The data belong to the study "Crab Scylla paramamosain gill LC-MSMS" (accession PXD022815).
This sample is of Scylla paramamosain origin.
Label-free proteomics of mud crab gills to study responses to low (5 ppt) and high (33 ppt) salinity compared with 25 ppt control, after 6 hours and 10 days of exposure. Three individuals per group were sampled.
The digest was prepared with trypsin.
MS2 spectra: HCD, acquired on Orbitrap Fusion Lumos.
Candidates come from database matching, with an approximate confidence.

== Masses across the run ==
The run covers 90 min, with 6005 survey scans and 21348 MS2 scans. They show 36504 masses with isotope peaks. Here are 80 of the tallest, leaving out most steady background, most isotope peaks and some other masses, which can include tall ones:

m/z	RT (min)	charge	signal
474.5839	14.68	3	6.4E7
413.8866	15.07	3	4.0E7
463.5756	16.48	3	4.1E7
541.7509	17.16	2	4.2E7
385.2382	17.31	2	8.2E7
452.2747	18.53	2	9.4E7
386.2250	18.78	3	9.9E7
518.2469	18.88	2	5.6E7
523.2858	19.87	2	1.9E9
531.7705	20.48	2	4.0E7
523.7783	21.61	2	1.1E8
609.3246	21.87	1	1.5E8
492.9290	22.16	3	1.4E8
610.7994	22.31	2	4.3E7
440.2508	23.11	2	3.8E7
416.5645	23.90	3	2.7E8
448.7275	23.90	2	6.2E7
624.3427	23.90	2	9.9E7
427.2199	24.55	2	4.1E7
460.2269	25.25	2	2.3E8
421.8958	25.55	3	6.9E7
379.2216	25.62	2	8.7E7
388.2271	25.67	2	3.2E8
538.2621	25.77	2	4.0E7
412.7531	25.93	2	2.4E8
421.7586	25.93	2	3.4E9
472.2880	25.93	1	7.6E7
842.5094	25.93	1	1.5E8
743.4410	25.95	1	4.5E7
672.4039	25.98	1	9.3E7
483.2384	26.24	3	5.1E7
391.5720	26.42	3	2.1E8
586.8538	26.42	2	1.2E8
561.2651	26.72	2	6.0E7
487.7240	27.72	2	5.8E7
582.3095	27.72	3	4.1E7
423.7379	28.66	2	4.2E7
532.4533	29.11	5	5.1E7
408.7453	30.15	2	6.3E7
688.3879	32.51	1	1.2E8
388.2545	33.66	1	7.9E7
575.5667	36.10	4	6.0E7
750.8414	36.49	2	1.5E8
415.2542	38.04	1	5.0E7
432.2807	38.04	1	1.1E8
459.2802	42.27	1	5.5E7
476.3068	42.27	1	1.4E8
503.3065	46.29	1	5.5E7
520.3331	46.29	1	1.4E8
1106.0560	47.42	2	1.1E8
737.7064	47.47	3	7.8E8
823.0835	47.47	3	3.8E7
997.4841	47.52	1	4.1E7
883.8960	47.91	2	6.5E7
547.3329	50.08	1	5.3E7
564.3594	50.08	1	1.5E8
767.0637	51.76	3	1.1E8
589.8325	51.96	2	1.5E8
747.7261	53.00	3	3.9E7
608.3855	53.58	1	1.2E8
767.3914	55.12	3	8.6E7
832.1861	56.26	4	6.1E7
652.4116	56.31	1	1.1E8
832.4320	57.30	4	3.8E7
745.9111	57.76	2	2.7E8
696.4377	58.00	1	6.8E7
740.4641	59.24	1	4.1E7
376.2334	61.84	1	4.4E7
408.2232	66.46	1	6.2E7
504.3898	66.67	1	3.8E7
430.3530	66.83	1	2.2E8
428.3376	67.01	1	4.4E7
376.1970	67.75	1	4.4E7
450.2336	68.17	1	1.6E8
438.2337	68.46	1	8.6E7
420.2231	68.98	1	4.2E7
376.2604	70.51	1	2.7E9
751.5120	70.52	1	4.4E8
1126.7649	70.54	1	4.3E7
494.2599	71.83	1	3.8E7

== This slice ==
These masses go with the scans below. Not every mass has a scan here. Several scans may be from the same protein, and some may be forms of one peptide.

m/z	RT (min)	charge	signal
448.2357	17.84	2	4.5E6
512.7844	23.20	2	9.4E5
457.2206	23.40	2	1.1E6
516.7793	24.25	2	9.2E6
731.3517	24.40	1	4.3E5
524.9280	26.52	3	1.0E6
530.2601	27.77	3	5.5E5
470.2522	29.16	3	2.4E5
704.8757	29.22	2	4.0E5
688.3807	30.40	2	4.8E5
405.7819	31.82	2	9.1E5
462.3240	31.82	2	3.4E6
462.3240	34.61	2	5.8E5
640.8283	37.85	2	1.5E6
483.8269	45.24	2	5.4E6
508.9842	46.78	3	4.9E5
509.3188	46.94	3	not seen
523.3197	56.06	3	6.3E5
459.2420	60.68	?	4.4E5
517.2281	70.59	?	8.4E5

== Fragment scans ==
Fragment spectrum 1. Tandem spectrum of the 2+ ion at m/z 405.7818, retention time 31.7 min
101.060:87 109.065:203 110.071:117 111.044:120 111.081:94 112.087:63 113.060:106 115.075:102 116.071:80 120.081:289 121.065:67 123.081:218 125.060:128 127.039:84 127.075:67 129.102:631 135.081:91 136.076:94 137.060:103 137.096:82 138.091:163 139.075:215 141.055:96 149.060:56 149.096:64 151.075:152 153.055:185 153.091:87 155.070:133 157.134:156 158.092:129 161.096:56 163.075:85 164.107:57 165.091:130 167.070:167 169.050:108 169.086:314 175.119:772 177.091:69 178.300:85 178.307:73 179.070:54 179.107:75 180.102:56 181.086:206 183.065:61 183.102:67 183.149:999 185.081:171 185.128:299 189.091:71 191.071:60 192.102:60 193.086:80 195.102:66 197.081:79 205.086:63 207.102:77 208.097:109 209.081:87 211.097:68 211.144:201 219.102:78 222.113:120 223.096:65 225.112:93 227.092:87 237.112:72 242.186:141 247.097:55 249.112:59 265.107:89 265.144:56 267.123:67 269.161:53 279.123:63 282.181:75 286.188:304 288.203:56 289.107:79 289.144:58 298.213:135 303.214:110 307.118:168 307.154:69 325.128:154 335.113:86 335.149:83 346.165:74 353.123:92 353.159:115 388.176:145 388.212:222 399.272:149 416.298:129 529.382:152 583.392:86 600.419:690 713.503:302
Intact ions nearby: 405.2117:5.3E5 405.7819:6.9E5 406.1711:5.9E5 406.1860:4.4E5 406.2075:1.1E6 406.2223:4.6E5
Ion assignments:
175.119  y1 +R
303.214  y2 +K
416.298  y3 +L
529.382  y4 +L
600.419  y5 +A
713.503  y6 +I
211.144  b2 +PI
282.181  b3 +A
158.092  y1-NH3
286.188  y2-NH3
399.272  y3-NH3
583.392  y5-NH3
183.149  a2
298.213  internal-IAL
112.087  Imm-R-NH3
Putative peptide: PIALLKR (99%)
Protein: Transferrin-like domain-containing protein (O3P69_000894, A0AAW0UVA1)

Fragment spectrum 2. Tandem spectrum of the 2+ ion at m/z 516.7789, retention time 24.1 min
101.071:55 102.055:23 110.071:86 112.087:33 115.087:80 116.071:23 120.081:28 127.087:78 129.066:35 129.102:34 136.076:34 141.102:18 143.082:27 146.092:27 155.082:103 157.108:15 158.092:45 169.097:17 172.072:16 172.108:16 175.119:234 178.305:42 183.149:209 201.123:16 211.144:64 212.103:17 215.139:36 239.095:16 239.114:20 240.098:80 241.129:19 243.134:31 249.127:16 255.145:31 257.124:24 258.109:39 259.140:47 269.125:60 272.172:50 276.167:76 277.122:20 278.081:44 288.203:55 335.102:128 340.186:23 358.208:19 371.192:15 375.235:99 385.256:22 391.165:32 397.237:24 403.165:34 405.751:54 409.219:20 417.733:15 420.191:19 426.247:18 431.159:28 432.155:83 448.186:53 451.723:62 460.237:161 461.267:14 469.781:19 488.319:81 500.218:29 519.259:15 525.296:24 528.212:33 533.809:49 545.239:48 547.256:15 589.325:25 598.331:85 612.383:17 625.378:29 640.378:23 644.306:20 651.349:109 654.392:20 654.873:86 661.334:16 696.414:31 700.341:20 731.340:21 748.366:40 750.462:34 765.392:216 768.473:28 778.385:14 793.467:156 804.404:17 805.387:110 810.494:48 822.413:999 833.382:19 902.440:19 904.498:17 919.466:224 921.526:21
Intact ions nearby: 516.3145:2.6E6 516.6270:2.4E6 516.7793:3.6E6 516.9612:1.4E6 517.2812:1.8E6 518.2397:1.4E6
Ion assignments:
175.119  y1 +R
276.167  y2 +T
375.235  y3 +V
488.319  y4 +L
651.349  y5 +M[+31.9898]
765.392  y6 +N
822.413  y7 +G
919.466  y8 +P
460.237  y8^2
211.144  b2 +IP
545.239  b5 +GNM[+31.9898]
157.108  y1-H2O
158.092  y1-NH3
259.140  y2-NH3
358.208  y3-NH3
748.366  y6-NH3
804.404  y7-H2O
805.387  y7-NH3
902.440  y8-NH3
451.723  y8-NH3^2
528.212  b5-NH3
183.149  a2
127.087  internal-PG-CO
155.082  internal-PG
172.072  internal-GN
201.123  internal-VT
249.127  internal-M[+31.9898]L-CO
269.125  internal-PGN
277.122  internal-M[+31.9898]L
278.081  internal-NM[+31.9898]
335.102  internal-GNM[+31.9898]
391.165  internal-NM[+31.9898]L
432.155  internal-PGNM[+31.9898]
448.186  internal-GNM[+31.9898]L
644.306  internal-PGNM[+31.9898]LV
112.087  Imm-R-NH3
Putative peptide: IPGNM[+31.9898]LVTR (90%)
Protein: Transferrin-like domain-containing protein (O3P69_000894, A0AAW0UVA1)

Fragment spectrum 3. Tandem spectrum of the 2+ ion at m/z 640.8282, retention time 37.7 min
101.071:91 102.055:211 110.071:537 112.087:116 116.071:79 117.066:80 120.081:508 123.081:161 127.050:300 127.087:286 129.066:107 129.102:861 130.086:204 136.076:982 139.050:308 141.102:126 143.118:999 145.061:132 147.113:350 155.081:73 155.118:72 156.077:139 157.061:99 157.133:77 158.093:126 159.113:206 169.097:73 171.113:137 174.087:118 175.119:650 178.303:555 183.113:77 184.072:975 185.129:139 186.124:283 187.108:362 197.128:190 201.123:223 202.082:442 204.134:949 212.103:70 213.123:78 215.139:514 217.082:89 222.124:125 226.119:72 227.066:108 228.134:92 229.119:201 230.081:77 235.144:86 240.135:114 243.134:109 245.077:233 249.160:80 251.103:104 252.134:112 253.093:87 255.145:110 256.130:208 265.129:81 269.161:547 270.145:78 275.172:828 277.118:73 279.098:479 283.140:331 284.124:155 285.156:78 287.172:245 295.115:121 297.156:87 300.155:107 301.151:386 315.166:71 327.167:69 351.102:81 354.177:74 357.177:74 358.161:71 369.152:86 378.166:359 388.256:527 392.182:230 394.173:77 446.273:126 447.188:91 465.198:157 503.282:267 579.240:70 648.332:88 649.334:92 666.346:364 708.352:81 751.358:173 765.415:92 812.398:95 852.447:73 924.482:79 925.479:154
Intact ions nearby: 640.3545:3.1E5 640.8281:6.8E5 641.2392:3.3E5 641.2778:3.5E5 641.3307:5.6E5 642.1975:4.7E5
Ion assignments:
147.113  y1 +K
204.134  y2 +G
275.172  y3 +A
388.256  y4 +L
503.282  y5 +D
666.346  y6 +Y
765.415  y7 +V
852.447  y8 +S
145.061  b2 +GS
202.082  b3 +G
315.166  b4 +I
129.102  y1-H2O
130.086  y1-NH3
186.124  y2-H2O
187.108  y2-NH3
648.332  y6-H2O
127.050  b2-H2O
184.072  b3-H2O
297.156  b4-H2O
117.066  a2
174.087  a3
287.172  a4
283.140  internal-NSV-H2O
285.156  internal-GIN
300.155  internal-DLA
301.151  internal-NSV
357.177  internal-DLAG
378.166  internal-VYD
392.182  internal-YDL
465.198  internal-SVYD
136.076  Imm-Y
Putative peptide: GSGINSVYDLAGK (99%)
Protein: Transferrin-like domain-containing protein (O3P69_000894, A0AAW0UVA1)

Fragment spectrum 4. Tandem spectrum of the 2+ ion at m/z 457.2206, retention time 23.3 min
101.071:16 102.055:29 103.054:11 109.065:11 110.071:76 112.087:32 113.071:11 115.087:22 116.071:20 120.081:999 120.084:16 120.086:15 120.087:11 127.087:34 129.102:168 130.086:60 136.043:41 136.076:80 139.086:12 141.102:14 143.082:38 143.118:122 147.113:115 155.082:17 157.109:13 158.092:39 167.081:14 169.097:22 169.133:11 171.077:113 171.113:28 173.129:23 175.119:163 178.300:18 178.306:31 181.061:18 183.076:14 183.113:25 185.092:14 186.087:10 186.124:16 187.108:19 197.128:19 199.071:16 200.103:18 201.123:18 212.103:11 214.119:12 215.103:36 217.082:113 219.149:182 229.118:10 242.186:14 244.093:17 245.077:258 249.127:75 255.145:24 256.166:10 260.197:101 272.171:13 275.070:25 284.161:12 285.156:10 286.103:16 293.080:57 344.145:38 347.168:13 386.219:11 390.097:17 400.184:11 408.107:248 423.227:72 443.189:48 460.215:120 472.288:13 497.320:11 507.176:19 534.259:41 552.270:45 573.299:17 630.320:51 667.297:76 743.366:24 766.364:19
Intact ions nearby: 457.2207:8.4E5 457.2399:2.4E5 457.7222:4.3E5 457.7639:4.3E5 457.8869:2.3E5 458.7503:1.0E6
Ion assignments:
147.113  y1 +K
260.197  y2 +L
423.227  y3 +M[+31.9898]
552.270  y4 +E
667.297  y5 +D
766.364  y6 +V
129.102  y1-H2O
130.086  y1-NH3
242.186  y2-H2O
534.259  y4-H2O
219.149  a2
344.145  internal-VDE
390.097  internal-DEM[+31.9898]-H2O
408.107  internal-DEM[+31.9898]
507.176  internal-VDEM[+31.9898]
102.055  Imm-E
120.081  Imm-F
Putative peptide: FVDEM[+31.9898]LK (75%)
Protein: Transferrin-like domain-containing protein (O3P69_000894, A0AAW0UVA1), if the peptide is right

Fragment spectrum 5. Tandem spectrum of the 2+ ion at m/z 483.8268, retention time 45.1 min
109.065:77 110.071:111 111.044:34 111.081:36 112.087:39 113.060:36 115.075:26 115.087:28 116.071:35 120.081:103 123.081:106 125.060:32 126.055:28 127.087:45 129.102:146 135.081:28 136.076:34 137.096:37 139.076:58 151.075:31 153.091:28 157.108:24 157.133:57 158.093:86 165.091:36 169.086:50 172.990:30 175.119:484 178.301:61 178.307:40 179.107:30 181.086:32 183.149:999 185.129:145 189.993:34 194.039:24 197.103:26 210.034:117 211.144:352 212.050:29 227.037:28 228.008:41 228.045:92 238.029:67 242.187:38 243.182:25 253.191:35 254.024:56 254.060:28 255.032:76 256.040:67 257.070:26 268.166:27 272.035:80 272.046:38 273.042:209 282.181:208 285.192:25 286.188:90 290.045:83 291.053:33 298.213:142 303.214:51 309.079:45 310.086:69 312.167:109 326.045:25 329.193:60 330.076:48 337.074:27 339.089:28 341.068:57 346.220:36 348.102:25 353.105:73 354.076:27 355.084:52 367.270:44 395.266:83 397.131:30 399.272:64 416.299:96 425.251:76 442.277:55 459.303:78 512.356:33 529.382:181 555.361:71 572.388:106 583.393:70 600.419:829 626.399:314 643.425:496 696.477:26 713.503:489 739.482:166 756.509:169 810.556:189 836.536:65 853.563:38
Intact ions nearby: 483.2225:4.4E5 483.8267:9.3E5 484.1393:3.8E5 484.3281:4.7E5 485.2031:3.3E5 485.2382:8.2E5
Compared with scan 1, this peptide measures about 156.09 Da heavier. Shared peaks include that scan's y1. Moved by the same mass: scan 1's y2 to 459.303 (y3 here), y3 to 572.388 (y4 here), y5 to 756.509 (y6 here).
Ion assignments:
175.119  y1 +R
346.220  y2 +K[+43.0058]
459.303  y3 +L
572.388  y4 +L
643.425  y5 +A
756.509  y6 +I
853.563  y7 +P
211.144  b2 +IP
395.266  b4 +IA
157.108  y1-H2O
158.093  y1-NH3
329.193  y2-NH3
442.277  y3-NH3
555.361  y4-NH3
626.399  y5-NH3
739.482  y6-NH3
836.536  y7-NH3
183.149  a2
367.270  a4
282.181  internal-PIA
298.213  internal-IAL
112.087  Imm-R-NH3
Putative peptide: IPIALLK[+43.0058]R (80%)
Protein: Transferrin-like domain-containing protein (O3P69_000894, A0AAW0UVA1), if the peptide is right

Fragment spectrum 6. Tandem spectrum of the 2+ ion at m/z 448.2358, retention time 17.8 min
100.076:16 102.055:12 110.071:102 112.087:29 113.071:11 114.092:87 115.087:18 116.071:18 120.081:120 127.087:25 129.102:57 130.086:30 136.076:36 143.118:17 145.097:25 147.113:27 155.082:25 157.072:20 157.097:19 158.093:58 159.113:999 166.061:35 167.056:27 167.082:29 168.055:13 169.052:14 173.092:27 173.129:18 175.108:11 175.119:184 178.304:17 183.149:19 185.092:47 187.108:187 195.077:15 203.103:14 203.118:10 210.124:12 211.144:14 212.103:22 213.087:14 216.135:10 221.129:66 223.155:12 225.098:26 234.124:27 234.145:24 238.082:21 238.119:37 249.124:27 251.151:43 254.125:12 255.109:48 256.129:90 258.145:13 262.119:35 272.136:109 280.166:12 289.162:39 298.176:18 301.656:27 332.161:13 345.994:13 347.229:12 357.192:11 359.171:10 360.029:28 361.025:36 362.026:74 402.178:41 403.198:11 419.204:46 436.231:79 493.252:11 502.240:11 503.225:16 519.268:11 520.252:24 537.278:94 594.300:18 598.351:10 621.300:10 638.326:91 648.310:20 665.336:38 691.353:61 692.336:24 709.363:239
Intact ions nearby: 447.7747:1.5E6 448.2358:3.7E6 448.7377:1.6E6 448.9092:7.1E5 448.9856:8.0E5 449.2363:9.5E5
Ion assignments:
175.119  y1 +R
289.162  y2 +N
436.231  y3 +F
537.278  y4 +T
638.326  y5 +T
709.363  y6 +A
187.108  b2 +SV
258.145  b3 +A
158.093  y1-NH3
272.136  y2-NH3
419.204  y3-NH3
519.268  y4-H2O
520.252  y4-NH3
621.300  y5-NH3
691.353  y6-H2O
692.336  y6-NH3
159.113  a2
145.097  internal-AT-CO
155.082  internal-AT-H2O
173.092  internal-AT
175.108  internal-TT-CO
185.092  internal-TT-H2O
203.103  internal-TT
221.129  internal-TF-CO
234.124  internal-FN-CO
249.124  internal-TF
262.119  internal-FN
112.087  Imm-R-NH3
120.081  Imm-F
Putative peptide: SVATTFNR (95%)
Protein: Transferrin-like domain-containing protein (O3P69_000894, A0AAW0UVA1)

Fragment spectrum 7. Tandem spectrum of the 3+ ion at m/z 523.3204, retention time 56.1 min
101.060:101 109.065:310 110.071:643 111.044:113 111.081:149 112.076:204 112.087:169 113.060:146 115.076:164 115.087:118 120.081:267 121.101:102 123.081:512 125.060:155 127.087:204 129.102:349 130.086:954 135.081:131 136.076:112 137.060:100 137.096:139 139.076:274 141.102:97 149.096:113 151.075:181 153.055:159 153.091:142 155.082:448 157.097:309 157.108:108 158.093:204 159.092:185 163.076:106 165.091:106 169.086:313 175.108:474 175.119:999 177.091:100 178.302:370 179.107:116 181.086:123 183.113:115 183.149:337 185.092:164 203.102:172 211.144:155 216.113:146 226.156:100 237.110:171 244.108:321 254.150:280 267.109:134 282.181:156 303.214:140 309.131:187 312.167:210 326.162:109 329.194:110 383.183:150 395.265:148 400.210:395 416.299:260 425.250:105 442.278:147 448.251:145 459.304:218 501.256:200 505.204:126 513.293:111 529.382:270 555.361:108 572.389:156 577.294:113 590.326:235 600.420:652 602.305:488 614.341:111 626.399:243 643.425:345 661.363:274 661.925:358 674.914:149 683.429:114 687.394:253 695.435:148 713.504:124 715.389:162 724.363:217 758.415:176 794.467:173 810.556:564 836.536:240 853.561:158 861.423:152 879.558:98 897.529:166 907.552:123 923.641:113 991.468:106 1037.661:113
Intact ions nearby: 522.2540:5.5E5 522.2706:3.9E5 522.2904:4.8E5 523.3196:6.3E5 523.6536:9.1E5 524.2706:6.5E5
Ion assignments: no assignments
Putative peptide: no peptide assigned

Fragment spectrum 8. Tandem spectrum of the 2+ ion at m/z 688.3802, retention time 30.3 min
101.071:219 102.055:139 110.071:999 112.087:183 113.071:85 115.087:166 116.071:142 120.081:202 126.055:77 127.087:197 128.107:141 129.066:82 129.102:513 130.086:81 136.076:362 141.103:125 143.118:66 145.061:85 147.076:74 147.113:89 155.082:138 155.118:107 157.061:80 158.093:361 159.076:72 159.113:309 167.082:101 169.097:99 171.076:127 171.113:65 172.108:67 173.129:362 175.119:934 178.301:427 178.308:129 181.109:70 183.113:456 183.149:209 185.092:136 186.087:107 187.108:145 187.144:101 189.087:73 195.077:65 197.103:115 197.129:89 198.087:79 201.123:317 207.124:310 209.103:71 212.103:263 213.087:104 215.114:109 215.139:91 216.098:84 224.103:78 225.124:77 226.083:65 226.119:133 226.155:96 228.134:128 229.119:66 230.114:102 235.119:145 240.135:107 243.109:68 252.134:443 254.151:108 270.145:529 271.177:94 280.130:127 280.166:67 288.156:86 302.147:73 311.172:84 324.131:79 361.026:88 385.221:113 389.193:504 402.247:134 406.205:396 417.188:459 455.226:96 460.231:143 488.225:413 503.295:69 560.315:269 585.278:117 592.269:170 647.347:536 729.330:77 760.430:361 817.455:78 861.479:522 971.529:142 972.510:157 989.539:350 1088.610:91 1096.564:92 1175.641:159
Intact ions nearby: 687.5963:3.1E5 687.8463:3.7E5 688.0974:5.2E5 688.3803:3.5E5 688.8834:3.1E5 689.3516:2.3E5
Ion assignments:
175.119  y1 +R
402.247  y4 +GGL
503.295  y5 +T
560.315  y6 +G
647.347  y7 +S
760.430  y8 +L
861.479  y9 +T
989.539  y10 +Q
1088.610  y11 +V
1175.641  y12 +S
201.123  b2 +VT
288.156  b3 +S
158.093  y1-NH3
271.177  y2-NH3
385.221  y4-NH3
971.529  y10-H2O
972.510  y10-NH3
183.113  b2-H2O
270.145  b3-H2O
173.129  a2
198.087  internal-GTG-H2O
216.098  internal-GTG
228.134  internal-GGL
101.071  Imm-Q
112.087  Imm-R-NH3
Putative peptide: VTSVQTLSGTGGLR (99%)
Protein: Aspartate aminotransferase (O3P69_008632, A0AAW0SMC7)

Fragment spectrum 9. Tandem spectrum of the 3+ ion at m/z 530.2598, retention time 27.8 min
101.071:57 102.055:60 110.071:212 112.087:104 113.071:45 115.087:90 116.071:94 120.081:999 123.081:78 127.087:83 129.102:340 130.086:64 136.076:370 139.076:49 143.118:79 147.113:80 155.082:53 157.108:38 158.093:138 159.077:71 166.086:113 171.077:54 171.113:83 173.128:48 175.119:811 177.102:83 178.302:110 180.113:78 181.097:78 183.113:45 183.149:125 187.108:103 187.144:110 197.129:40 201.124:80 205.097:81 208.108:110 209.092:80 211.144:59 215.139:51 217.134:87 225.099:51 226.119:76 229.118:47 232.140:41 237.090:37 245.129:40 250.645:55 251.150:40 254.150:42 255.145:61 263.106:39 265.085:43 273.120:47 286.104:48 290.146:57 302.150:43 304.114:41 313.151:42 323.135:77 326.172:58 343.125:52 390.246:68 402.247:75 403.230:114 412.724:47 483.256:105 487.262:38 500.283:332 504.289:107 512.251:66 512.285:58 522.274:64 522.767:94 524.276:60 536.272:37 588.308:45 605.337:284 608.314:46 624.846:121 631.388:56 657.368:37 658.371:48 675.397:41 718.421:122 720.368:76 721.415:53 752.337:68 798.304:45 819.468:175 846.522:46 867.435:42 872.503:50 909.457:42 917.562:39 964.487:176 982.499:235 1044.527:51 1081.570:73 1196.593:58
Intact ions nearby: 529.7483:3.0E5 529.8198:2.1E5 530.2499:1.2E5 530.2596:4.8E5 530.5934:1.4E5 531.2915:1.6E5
Ion assignments:
175.119  y1 +R
390.246  y3 +SK
504.289  y4 +N
605.337  y5 +T
718.421  y6 +L
819.468  y7 +T
982.499  y8 +M[+31.9898]
1081.570  y9 +V
1196.593  y10 +D
205.097  b2 +FG
157.108  y1-H2O
158.093  y1-NH3
487.262  y4-NH3
588.308  y5-NH3
964.487  y8-H2O
177.102  a2
286.104  internal-TSD-H2O
304.114  internal-TSD
112.087  Imm-R-NH3
120.081  Imm-F
Putative peptide: FGTSDVM[+31.9898]TLTNSKR (90%)
Protein: Transferrin-like domain-containing protein (O3P69_000894, A0AAW0UVA1)

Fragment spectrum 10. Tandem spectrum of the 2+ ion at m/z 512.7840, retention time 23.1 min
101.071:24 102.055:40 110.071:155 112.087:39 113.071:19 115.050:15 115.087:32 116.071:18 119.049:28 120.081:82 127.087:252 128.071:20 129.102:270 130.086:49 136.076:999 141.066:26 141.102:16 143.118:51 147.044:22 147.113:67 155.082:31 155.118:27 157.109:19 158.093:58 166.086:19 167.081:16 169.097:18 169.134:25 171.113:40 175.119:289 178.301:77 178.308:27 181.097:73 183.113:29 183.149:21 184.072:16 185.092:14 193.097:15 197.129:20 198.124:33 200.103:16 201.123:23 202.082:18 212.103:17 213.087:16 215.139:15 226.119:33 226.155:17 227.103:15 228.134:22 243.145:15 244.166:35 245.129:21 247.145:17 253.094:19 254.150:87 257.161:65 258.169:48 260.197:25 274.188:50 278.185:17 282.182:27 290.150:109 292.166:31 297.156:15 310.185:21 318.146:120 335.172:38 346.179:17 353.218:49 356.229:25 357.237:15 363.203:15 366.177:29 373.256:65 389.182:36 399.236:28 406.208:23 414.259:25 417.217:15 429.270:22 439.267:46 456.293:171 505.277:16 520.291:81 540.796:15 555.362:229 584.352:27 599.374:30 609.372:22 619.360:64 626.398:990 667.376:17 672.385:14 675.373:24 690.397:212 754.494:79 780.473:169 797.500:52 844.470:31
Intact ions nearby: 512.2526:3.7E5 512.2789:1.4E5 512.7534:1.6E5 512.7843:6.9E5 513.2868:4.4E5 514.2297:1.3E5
Ion assignments:
175.119  y1 +R
274.188  y2 +V
373.256  y3 +V
520.291  y4 +M[+15.9949]
619.360  y5 +V
310.185  y5^2
690.397  y6 +A
335.172  b2 +YK[+43.0058]
406.208  b3 +A
505.277  b4 +V
157.109  y1-H2O
158.093  y1-NH3
257.161  y2-NH3
356.229  y3-NH3
456.293  y4-CH4SO
555.362  y5-CH4SO
278.185  y5-CH4SO^2
626.398  y6-CH4SO
797.500  y7-CH4SO
844.470  y7-NH3
318.146  b2-NH3
389.182  b3-NH3
417.217  b7-NH3^2
346.179  internal-VM[+15.9949]V
112.087  Imm-R-NH3
136.076  Imm-Y
Putative peptide: YK[+43.0058]AVM[+15.9949]VVR (80%) or [+43.0058]-YKAVM[+15.9949]VVR (10%)
Protein: Transferrin-like domain-containing protein (O3P69_000894, A0AAW0UVA1)

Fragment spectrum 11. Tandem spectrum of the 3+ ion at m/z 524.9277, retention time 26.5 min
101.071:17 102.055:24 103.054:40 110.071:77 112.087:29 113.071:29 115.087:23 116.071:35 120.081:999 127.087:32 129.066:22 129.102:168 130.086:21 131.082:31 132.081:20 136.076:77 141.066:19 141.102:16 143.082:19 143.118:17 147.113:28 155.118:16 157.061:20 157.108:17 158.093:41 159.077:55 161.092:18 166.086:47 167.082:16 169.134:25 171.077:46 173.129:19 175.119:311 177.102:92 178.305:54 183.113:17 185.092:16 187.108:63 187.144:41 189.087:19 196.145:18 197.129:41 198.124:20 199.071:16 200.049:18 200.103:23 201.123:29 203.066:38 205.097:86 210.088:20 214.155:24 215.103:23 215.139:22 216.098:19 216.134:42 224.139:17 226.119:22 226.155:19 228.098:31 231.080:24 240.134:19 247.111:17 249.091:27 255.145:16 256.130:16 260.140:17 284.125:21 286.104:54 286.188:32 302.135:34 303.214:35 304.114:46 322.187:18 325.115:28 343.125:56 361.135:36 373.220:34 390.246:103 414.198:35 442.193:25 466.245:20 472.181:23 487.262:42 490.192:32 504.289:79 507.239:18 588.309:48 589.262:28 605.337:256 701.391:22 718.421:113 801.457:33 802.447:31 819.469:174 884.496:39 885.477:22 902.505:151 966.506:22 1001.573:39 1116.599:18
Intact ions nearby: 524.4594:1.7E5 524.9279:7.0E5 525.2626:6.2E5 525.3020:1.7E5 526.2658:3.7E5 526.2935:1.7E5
Against scan 9, the neutral mass is about 16.00 Da lighter. Shared peaks include that scan's b2, y1, y3, y4, y5, y6 and y7. Shifted by that mass: scan 9's y8 to 966.506.
Ion assignments:
175.119  y1 +R
303.214  y2 +K
390.246  y3 +S
504.289  y4 +N
605.337  y5 +T
718.421  y6 +L
819.469  y7 +T
966.506  y8 +M[+15.9949]
205.097  b2 +FG
157.108  y1-H2O
158.093  y1-NH3
286.188  y2-NH3
373.220  y3-NH3
487.262  y4-NH3
588.309  y5-NH3
701.391  y6-NH3
801.457  y7-H2O
802.447  y7-NH3
902.505  y8-CH4SO
1001.573  y9-CH4SO
1116.599  y10-CH4SO
490.192  b5-H2O
589.262  b6-H2O
177.102  a2
131.082  internal-GT-CO
141.066  internal-GT-H2O
159.077  internal-GT
161.092  internal-TS-CO
171.077  internal-TS-H2O
187.108  internal-DV-CO
187.144  internal-TL-CO
189.087  internal-TS
197.129  internal-TL-H2O
198.124  internal-SK-H2O
203.066  internal-SD
215.103  internal-DV
215.139  internal-TL
216.098  internal-TN
216.134  internal-SK
231.080  internal-M[+15.9949]T-H2O
247.111  internal-VM[+15.9949]
249.091  internal-M[+15.9949]T
284.125  internal-SDV-H2O
286.104  internal-TSD-H2O
302.135  internal-SDV
304.114  internal-TSD
361.135  internal-GTSD
112.087  Imm-R-NH3
120.081  Imm-F
Putative peptide: FGTSDVM[+15.9949]TLTNSKR (99%)
Protein: Transferrin-like domain-containing protein (O3P69_000894, A0AAW0UVA1)

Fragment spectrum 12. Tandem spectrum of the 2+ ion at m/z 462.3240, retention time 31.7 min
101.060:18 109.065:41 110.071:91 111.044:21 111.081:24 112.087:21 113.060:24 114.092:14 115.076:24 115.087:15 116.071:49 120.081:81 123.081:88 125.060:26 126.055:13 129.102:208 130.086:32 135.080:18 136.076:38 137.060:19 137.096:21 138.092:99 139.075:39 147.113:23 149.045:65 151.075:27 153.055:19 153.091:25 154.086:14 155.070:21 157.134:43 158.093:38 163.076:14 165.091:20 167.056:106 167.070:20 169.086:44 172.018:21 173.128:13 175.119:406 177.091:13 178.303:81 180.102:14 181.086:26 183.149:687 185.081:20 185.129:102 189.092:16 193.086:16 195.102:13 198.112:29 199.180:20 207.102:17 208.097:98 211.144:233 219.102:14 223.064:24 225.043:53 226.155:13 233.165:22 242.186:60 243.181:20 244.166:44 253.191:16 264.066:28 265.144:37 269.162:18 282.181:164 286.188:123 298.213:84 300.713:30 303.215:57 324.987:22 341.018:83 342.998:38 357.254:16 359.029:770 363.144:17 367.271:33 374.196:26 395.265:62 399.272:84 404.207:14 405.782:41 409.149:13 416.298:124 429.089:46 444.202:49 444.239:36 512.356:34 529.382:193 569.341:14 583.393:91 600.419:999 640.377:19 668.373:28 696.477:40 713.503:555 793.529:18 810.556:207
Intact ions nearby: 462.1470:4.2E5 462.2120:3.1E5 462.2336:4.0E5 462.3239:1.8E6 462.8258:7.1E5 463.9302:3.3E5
Compared with scan 1, the neutral mass is about 113.08 Da heavier. The two peak together, so the shorter may have broken off the longer in the ion source. Recurring here: scan 1's y1, y2, y3, y4, y5 and y6. Shifted by that mass: scan 1's b3 to 395.265 (b4 here).
Ion assignments:
175.119  y1 +R
303.215  y2 +K
416.298  y3 +L
529.382  y4 +L
600.419  y5 +A
300.713  y5^2
713.503  y6 +I
357.254  y6^2
810.556  y7 +P
405.782  y7^2
211.144  b2 +IP
395.265  b4 +IA
158.093  y1-NH3
286.188  y2-NH3
399.272  y3-NH3
512.356  y4-NH3
583.393  y5-NH3
696.477  y6-NH3
793.529  y7-NH3
183.149  a2
367.271  a4
157.134  internal-IA-CO
185.129  internal-IA
242.186  internal-LK
282.181  internal-PIA
298.213  internal-IAL
112.087  Imm-R-NH3
Putative peptide: IPIALLKR (99%)
Protein: Transferrin-like domain-containing protein (O3P69_000894, A0AAW0UVA1)

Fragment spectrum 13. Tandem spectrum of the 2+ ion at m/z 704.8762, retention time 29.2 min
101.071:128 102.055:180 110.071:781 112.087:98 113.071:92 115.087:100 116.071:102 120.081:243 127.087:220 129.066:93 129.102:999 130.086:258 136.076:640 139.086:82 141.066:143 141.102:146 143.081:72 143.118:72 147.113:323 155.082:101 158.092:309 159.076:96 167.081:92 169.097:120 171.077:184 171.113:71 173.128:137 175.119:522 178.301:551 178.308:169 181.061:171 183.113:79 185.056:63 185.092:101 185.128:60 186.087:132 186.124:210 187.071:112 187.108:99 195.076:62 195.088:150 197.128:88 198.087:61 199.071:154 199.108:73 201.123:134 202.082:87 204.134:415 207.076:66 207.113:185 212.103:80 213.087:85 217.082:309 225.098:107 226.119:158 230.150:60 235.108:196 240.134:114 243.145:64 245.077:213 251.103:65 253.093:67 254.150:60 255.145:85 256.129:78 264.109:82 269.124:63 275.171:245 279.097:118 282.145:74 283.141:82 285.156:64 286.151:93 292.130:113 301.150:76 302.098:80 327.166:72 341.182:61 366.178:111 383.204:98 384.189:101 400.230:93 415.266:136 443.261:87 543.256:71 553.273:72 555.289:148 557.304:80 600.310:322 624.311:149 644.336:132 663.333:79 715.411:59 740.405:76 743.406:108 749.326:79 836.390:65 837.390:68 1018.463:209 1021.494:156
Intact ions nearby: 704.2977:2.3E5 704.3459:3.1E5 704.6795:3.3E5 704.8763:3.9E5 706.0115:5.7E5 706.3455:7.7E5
Relative to scan 3, this peptide measures about 128.10 Da heavier. Shared peaks include that scan's y1, y2 and y3. Moved by the same mass: that scan's b4 to 443.261 (b5 here).
Ion assignments:
147.113  y1 +K
204.134  y2 +G
275.171  y3 +A
186.124  b2 +KG
443.261  b5 +SGI
557.304  b6 +N
644.336  b7 +S
743.406  b8 +V
1021.494  b10 +YD
129.102  y1-H2O
130.086  y1-NH3
187.108  y2-NH3
169.097  b2-NH3
255.145  b3-H2O
256.129  b3-NH3
415.266  a5
715.411  a8
202.082  internal-GSG
283.141  internal-NSV-H2O
285.156  internal-GIN
301.150  internal-NSV
136.076  Imm-Y
Putative peptide: KGSGINSVYDLAGK (99%)
Protein: Transferrin-like domain-containing protein (O3P69_000894, A0AAW0UVA1)

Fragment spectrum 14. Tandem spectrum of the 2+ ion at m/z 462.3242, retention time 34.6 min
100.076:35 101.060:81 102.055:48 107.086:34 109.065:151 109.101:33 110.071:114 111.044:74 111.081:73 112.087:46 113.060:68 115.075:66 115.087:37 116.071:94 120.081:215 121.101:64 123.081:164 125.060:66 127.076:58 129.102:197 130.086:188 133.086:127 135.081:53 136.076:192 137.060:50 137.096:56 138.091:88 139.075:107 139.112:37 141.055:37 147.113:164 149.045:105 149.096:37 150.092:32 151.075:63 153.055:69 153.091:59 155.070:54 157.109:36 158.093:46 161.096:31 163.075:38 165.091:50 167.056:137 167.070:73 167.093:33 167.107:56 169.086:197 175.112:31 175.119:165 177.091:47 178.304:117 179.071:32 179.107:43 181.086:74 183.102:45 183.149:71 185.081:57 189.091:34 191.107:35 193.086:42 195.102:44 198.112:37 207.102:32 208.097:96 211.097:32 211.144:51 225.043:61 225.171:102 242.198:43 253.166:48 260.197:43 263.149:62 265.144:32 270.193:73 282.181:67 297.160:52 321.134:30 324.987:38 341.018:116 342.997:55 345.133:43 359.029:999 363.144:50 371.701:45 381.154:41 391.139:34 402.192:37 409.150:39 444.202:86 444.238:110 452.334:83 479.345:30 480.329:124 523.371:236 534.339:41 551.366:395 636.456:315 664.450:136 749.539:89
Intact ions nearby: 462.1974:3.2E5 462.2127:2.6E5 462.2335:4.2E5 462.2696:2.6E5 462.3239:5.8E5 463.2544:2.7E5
Ion assignments:
147.113  y1 +K
260.197  y2 +L
270.193  b2 +RI
480.329  b4 +PI
551.366  b5 +A
664.450  b6 +L
129.102  y1-H2O
130.086  y1-NH3
253.166  b2-NH3
534.339  b5-NH3
242.198  a2
452.334  a4
523.371  a5
636.456  a6
112.087  Imm-R-NH3
Putative peptide: RIPIALLK (75%)
Protein: Transferrin-like domain-containing protein (O3P69_000894, A0AAW0UVA1), if the peptide is right

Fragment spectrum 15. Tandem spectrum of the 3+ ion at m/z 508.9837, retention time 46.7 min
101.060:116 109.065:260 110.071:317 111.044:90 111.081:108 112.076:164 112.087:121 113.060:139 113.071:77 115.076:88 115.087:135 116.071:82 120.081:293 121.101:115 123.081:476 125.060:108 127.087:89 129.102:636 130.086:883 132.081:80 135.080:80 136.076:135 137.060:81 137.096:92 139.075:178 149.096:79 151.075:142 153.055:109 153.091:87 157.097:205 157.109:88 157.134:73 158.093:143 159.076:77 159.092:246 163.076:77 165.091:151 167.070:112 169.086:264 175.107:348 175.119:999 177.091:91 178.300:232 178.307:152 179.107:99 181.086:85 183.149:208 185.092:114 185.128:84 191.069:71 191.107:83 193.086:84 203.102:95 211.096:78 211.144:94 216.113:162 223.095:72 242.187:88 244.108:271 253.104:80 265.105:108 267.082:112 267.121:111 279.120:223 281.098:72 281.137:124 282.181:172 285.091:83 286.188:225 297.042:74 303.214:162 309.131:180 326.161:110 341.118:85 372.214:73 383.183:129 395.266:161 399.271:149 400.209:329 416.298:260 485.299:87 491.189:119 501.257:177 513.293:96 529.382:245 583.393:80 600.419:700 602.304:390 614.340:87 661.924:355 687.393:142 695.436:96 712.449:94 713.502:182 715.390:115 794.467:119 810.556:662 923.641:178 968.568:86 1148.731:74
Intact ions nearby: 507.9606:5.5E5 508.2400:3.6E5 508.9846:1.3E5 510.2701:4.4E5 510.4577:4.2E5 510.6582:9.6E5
Compared with scan 12, the neutral mass is about 601.30 Da heavier. Shared peaks include scan 12's y1, y2, y3, y4, y5, y6 and y7.
Ion assignments:
175.119  y1 +R
303.214  y2 +K
416.298  y3 +L
529.382  y4 +L
600.419  y5 +A
713.502  y6 +I
810.556  y7 +P
923.641  y8 +I
661.924  y11^2 +GWR
712.449  y12^2 +T
203.102  b2 +TT
602.304  b5 +GWR
715.390  b6 +I
157.109  y1-H2O
158.093  y1-NH3
286.188  y2-NH3
399.271  y3-NH3
583.393  y5-NH3
185.092  b2-H2O
175.107  a2
687.393  a6
282.181  internal-PIA
395.266  internal-IPIA
400.209  internal-GWR
501.257  internal-TGWR
513.293  internal-GWRI
112.087  Imm-R-NH3
159.092  Imm-W
Putative peptide: TTGWRIPIALLKR (99%)
Protein: Transferrin-like domain-containing protein (O3P69_000894, A0AAW0UVA1)

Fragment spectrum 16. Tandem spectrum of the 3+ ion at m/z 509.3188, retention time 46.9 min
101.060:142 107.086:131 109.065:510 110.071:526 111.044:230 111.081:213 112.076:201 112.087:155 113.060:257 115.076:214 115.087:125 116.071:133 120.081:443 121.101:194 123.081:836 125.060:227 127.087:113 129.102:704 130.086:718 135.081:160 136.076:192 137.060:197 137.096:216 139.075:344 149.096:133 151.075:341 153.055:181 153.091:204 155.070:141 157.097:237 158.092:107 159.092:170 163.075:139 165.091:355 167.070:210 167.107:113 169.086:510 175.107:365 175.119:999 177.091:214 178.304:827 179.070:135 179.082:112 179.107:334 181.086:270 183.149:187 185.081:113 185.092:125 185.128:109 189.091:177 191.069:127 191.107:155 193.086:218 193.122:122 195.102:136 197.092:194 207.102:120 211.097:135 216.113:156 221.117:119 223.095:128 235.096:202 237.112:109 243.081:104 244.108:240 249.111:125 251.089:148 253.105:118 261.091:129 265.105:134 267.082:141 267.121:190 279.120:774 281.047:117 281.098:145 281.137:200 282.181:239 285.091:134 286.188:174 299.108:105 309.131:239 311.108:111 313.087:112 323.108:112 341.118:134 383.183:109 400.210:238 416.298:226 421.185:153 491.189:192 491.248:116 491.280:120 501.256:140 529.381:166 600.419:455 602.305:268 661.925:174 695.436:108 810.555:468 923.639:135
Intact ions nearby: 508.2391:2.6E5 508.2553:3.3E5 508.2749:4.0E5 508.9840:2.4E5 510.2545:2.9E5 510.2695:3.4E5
Ion assignments:
175.119  y1 +R
416.298  y3 +LK
529.381  y4 +L
600.419  y5 +A
810.555  y7 +PI
923.639  y8 +I
661.925  y11^2 +GWR
602.305  b5
158.092  y1-NH3
286.188  y2-NH3
185.092  b2-H2O
175.107  a2
112.087  Imm-R-NH3
159.092  Imm-W
Putative peptide: TTGWRIPIALLKR selected as M+1 (99%)
Protein: Transferrin-like domain-containing protein (O3P69_000894, A0AAW0UVA1)

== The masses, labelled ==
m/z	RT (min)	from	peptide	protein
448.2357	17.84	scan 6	SVATTFNR	Transferrin-like domain-containing protein (A0AAW0UVA1)
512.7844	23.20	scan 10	YK[+43.0058]AVM[+15.9949]VVR (site uncertain)	Transferrin-like domain-containing protein (A0AAW0UVA1)
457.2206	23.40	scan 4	FVDEM[+31.9898]LK (uncertain)	Transferrin-like domain-containing protein (A0AAW0UVA1), if the peptide is right
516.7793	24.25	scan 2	IPGNM[+31.9898]LVTR	Transferrin-like domain-containing protein (A0AAW0UVA1)
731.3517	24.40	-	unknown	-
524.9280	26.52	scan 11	FGTSDVM[+15.9949]TLTNSKR	Transferrin-like domain-containing protein (A0AAW0UVA1)
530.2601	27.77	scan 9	FGTSDVM[+31.9898]TLTNSKR	Transferrin-like domain-containing protein (A0AAW0UVA1)
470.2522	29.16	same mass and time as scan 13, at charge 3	KGSGINSVYDLAGK	Transferrin-like domain-containing protein (A0AAW0UVA1)
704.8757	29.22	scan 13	KGSGINSVYDLAGK	Transferrin-like domain-containing protein (A0AAW0UVA1)
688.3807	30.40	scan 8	VTSVQTLSGTGGLR	Aspartate aminotransferase (A0AAW0SMC7)
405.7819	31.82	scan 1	PIALLKR	Transferrin-like domain-containing protein (A0AAW0UVA1)
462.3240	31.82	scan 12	IPIALLKR	Transferrin-like domain-containing protein (A0AAW0UVA1)
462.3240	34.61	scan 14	RIPIALLK (uncertain)	Transferrin-like domain-containing protein (A0AAW0UVA1), if the peptide is right
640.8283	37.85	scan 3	GSGINSVYDLAGK	Transferrin-like domain-containing protein (A0AAW0UVA1)
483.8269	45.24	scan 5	IPIALLK[+43.0058]R (uncertain)	Transferrin-like domain-containing protein (A0AAW0UVA1), if the peptide is right
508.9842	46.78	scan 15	TTGWRIPIALLKR	Transferrin-like domain-containing protein (A0AAW0UVA1)
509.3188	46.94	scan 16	TTGWRIPIALLKR selected as M+1	Transferrin-like domain-containing protein (A0AAW0UVA1)
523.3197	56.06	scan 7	unknown	-
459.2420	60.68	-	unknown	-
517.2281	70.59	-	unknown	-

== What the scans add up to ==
- Scans 1, 2, 3, 6, 9, 10, 11, 12, 13, 15 and 16: 9 peptides of Transferrin-like domain-containing protein (O3P69_000894, A0AAW0UVA1). These scans cover residues 825-832, 855-867, 888-895, 1131-1144, 1177-1190 and 1285-1293 of its 1377 residues. Scans 4, 5 and 14 may belong here too.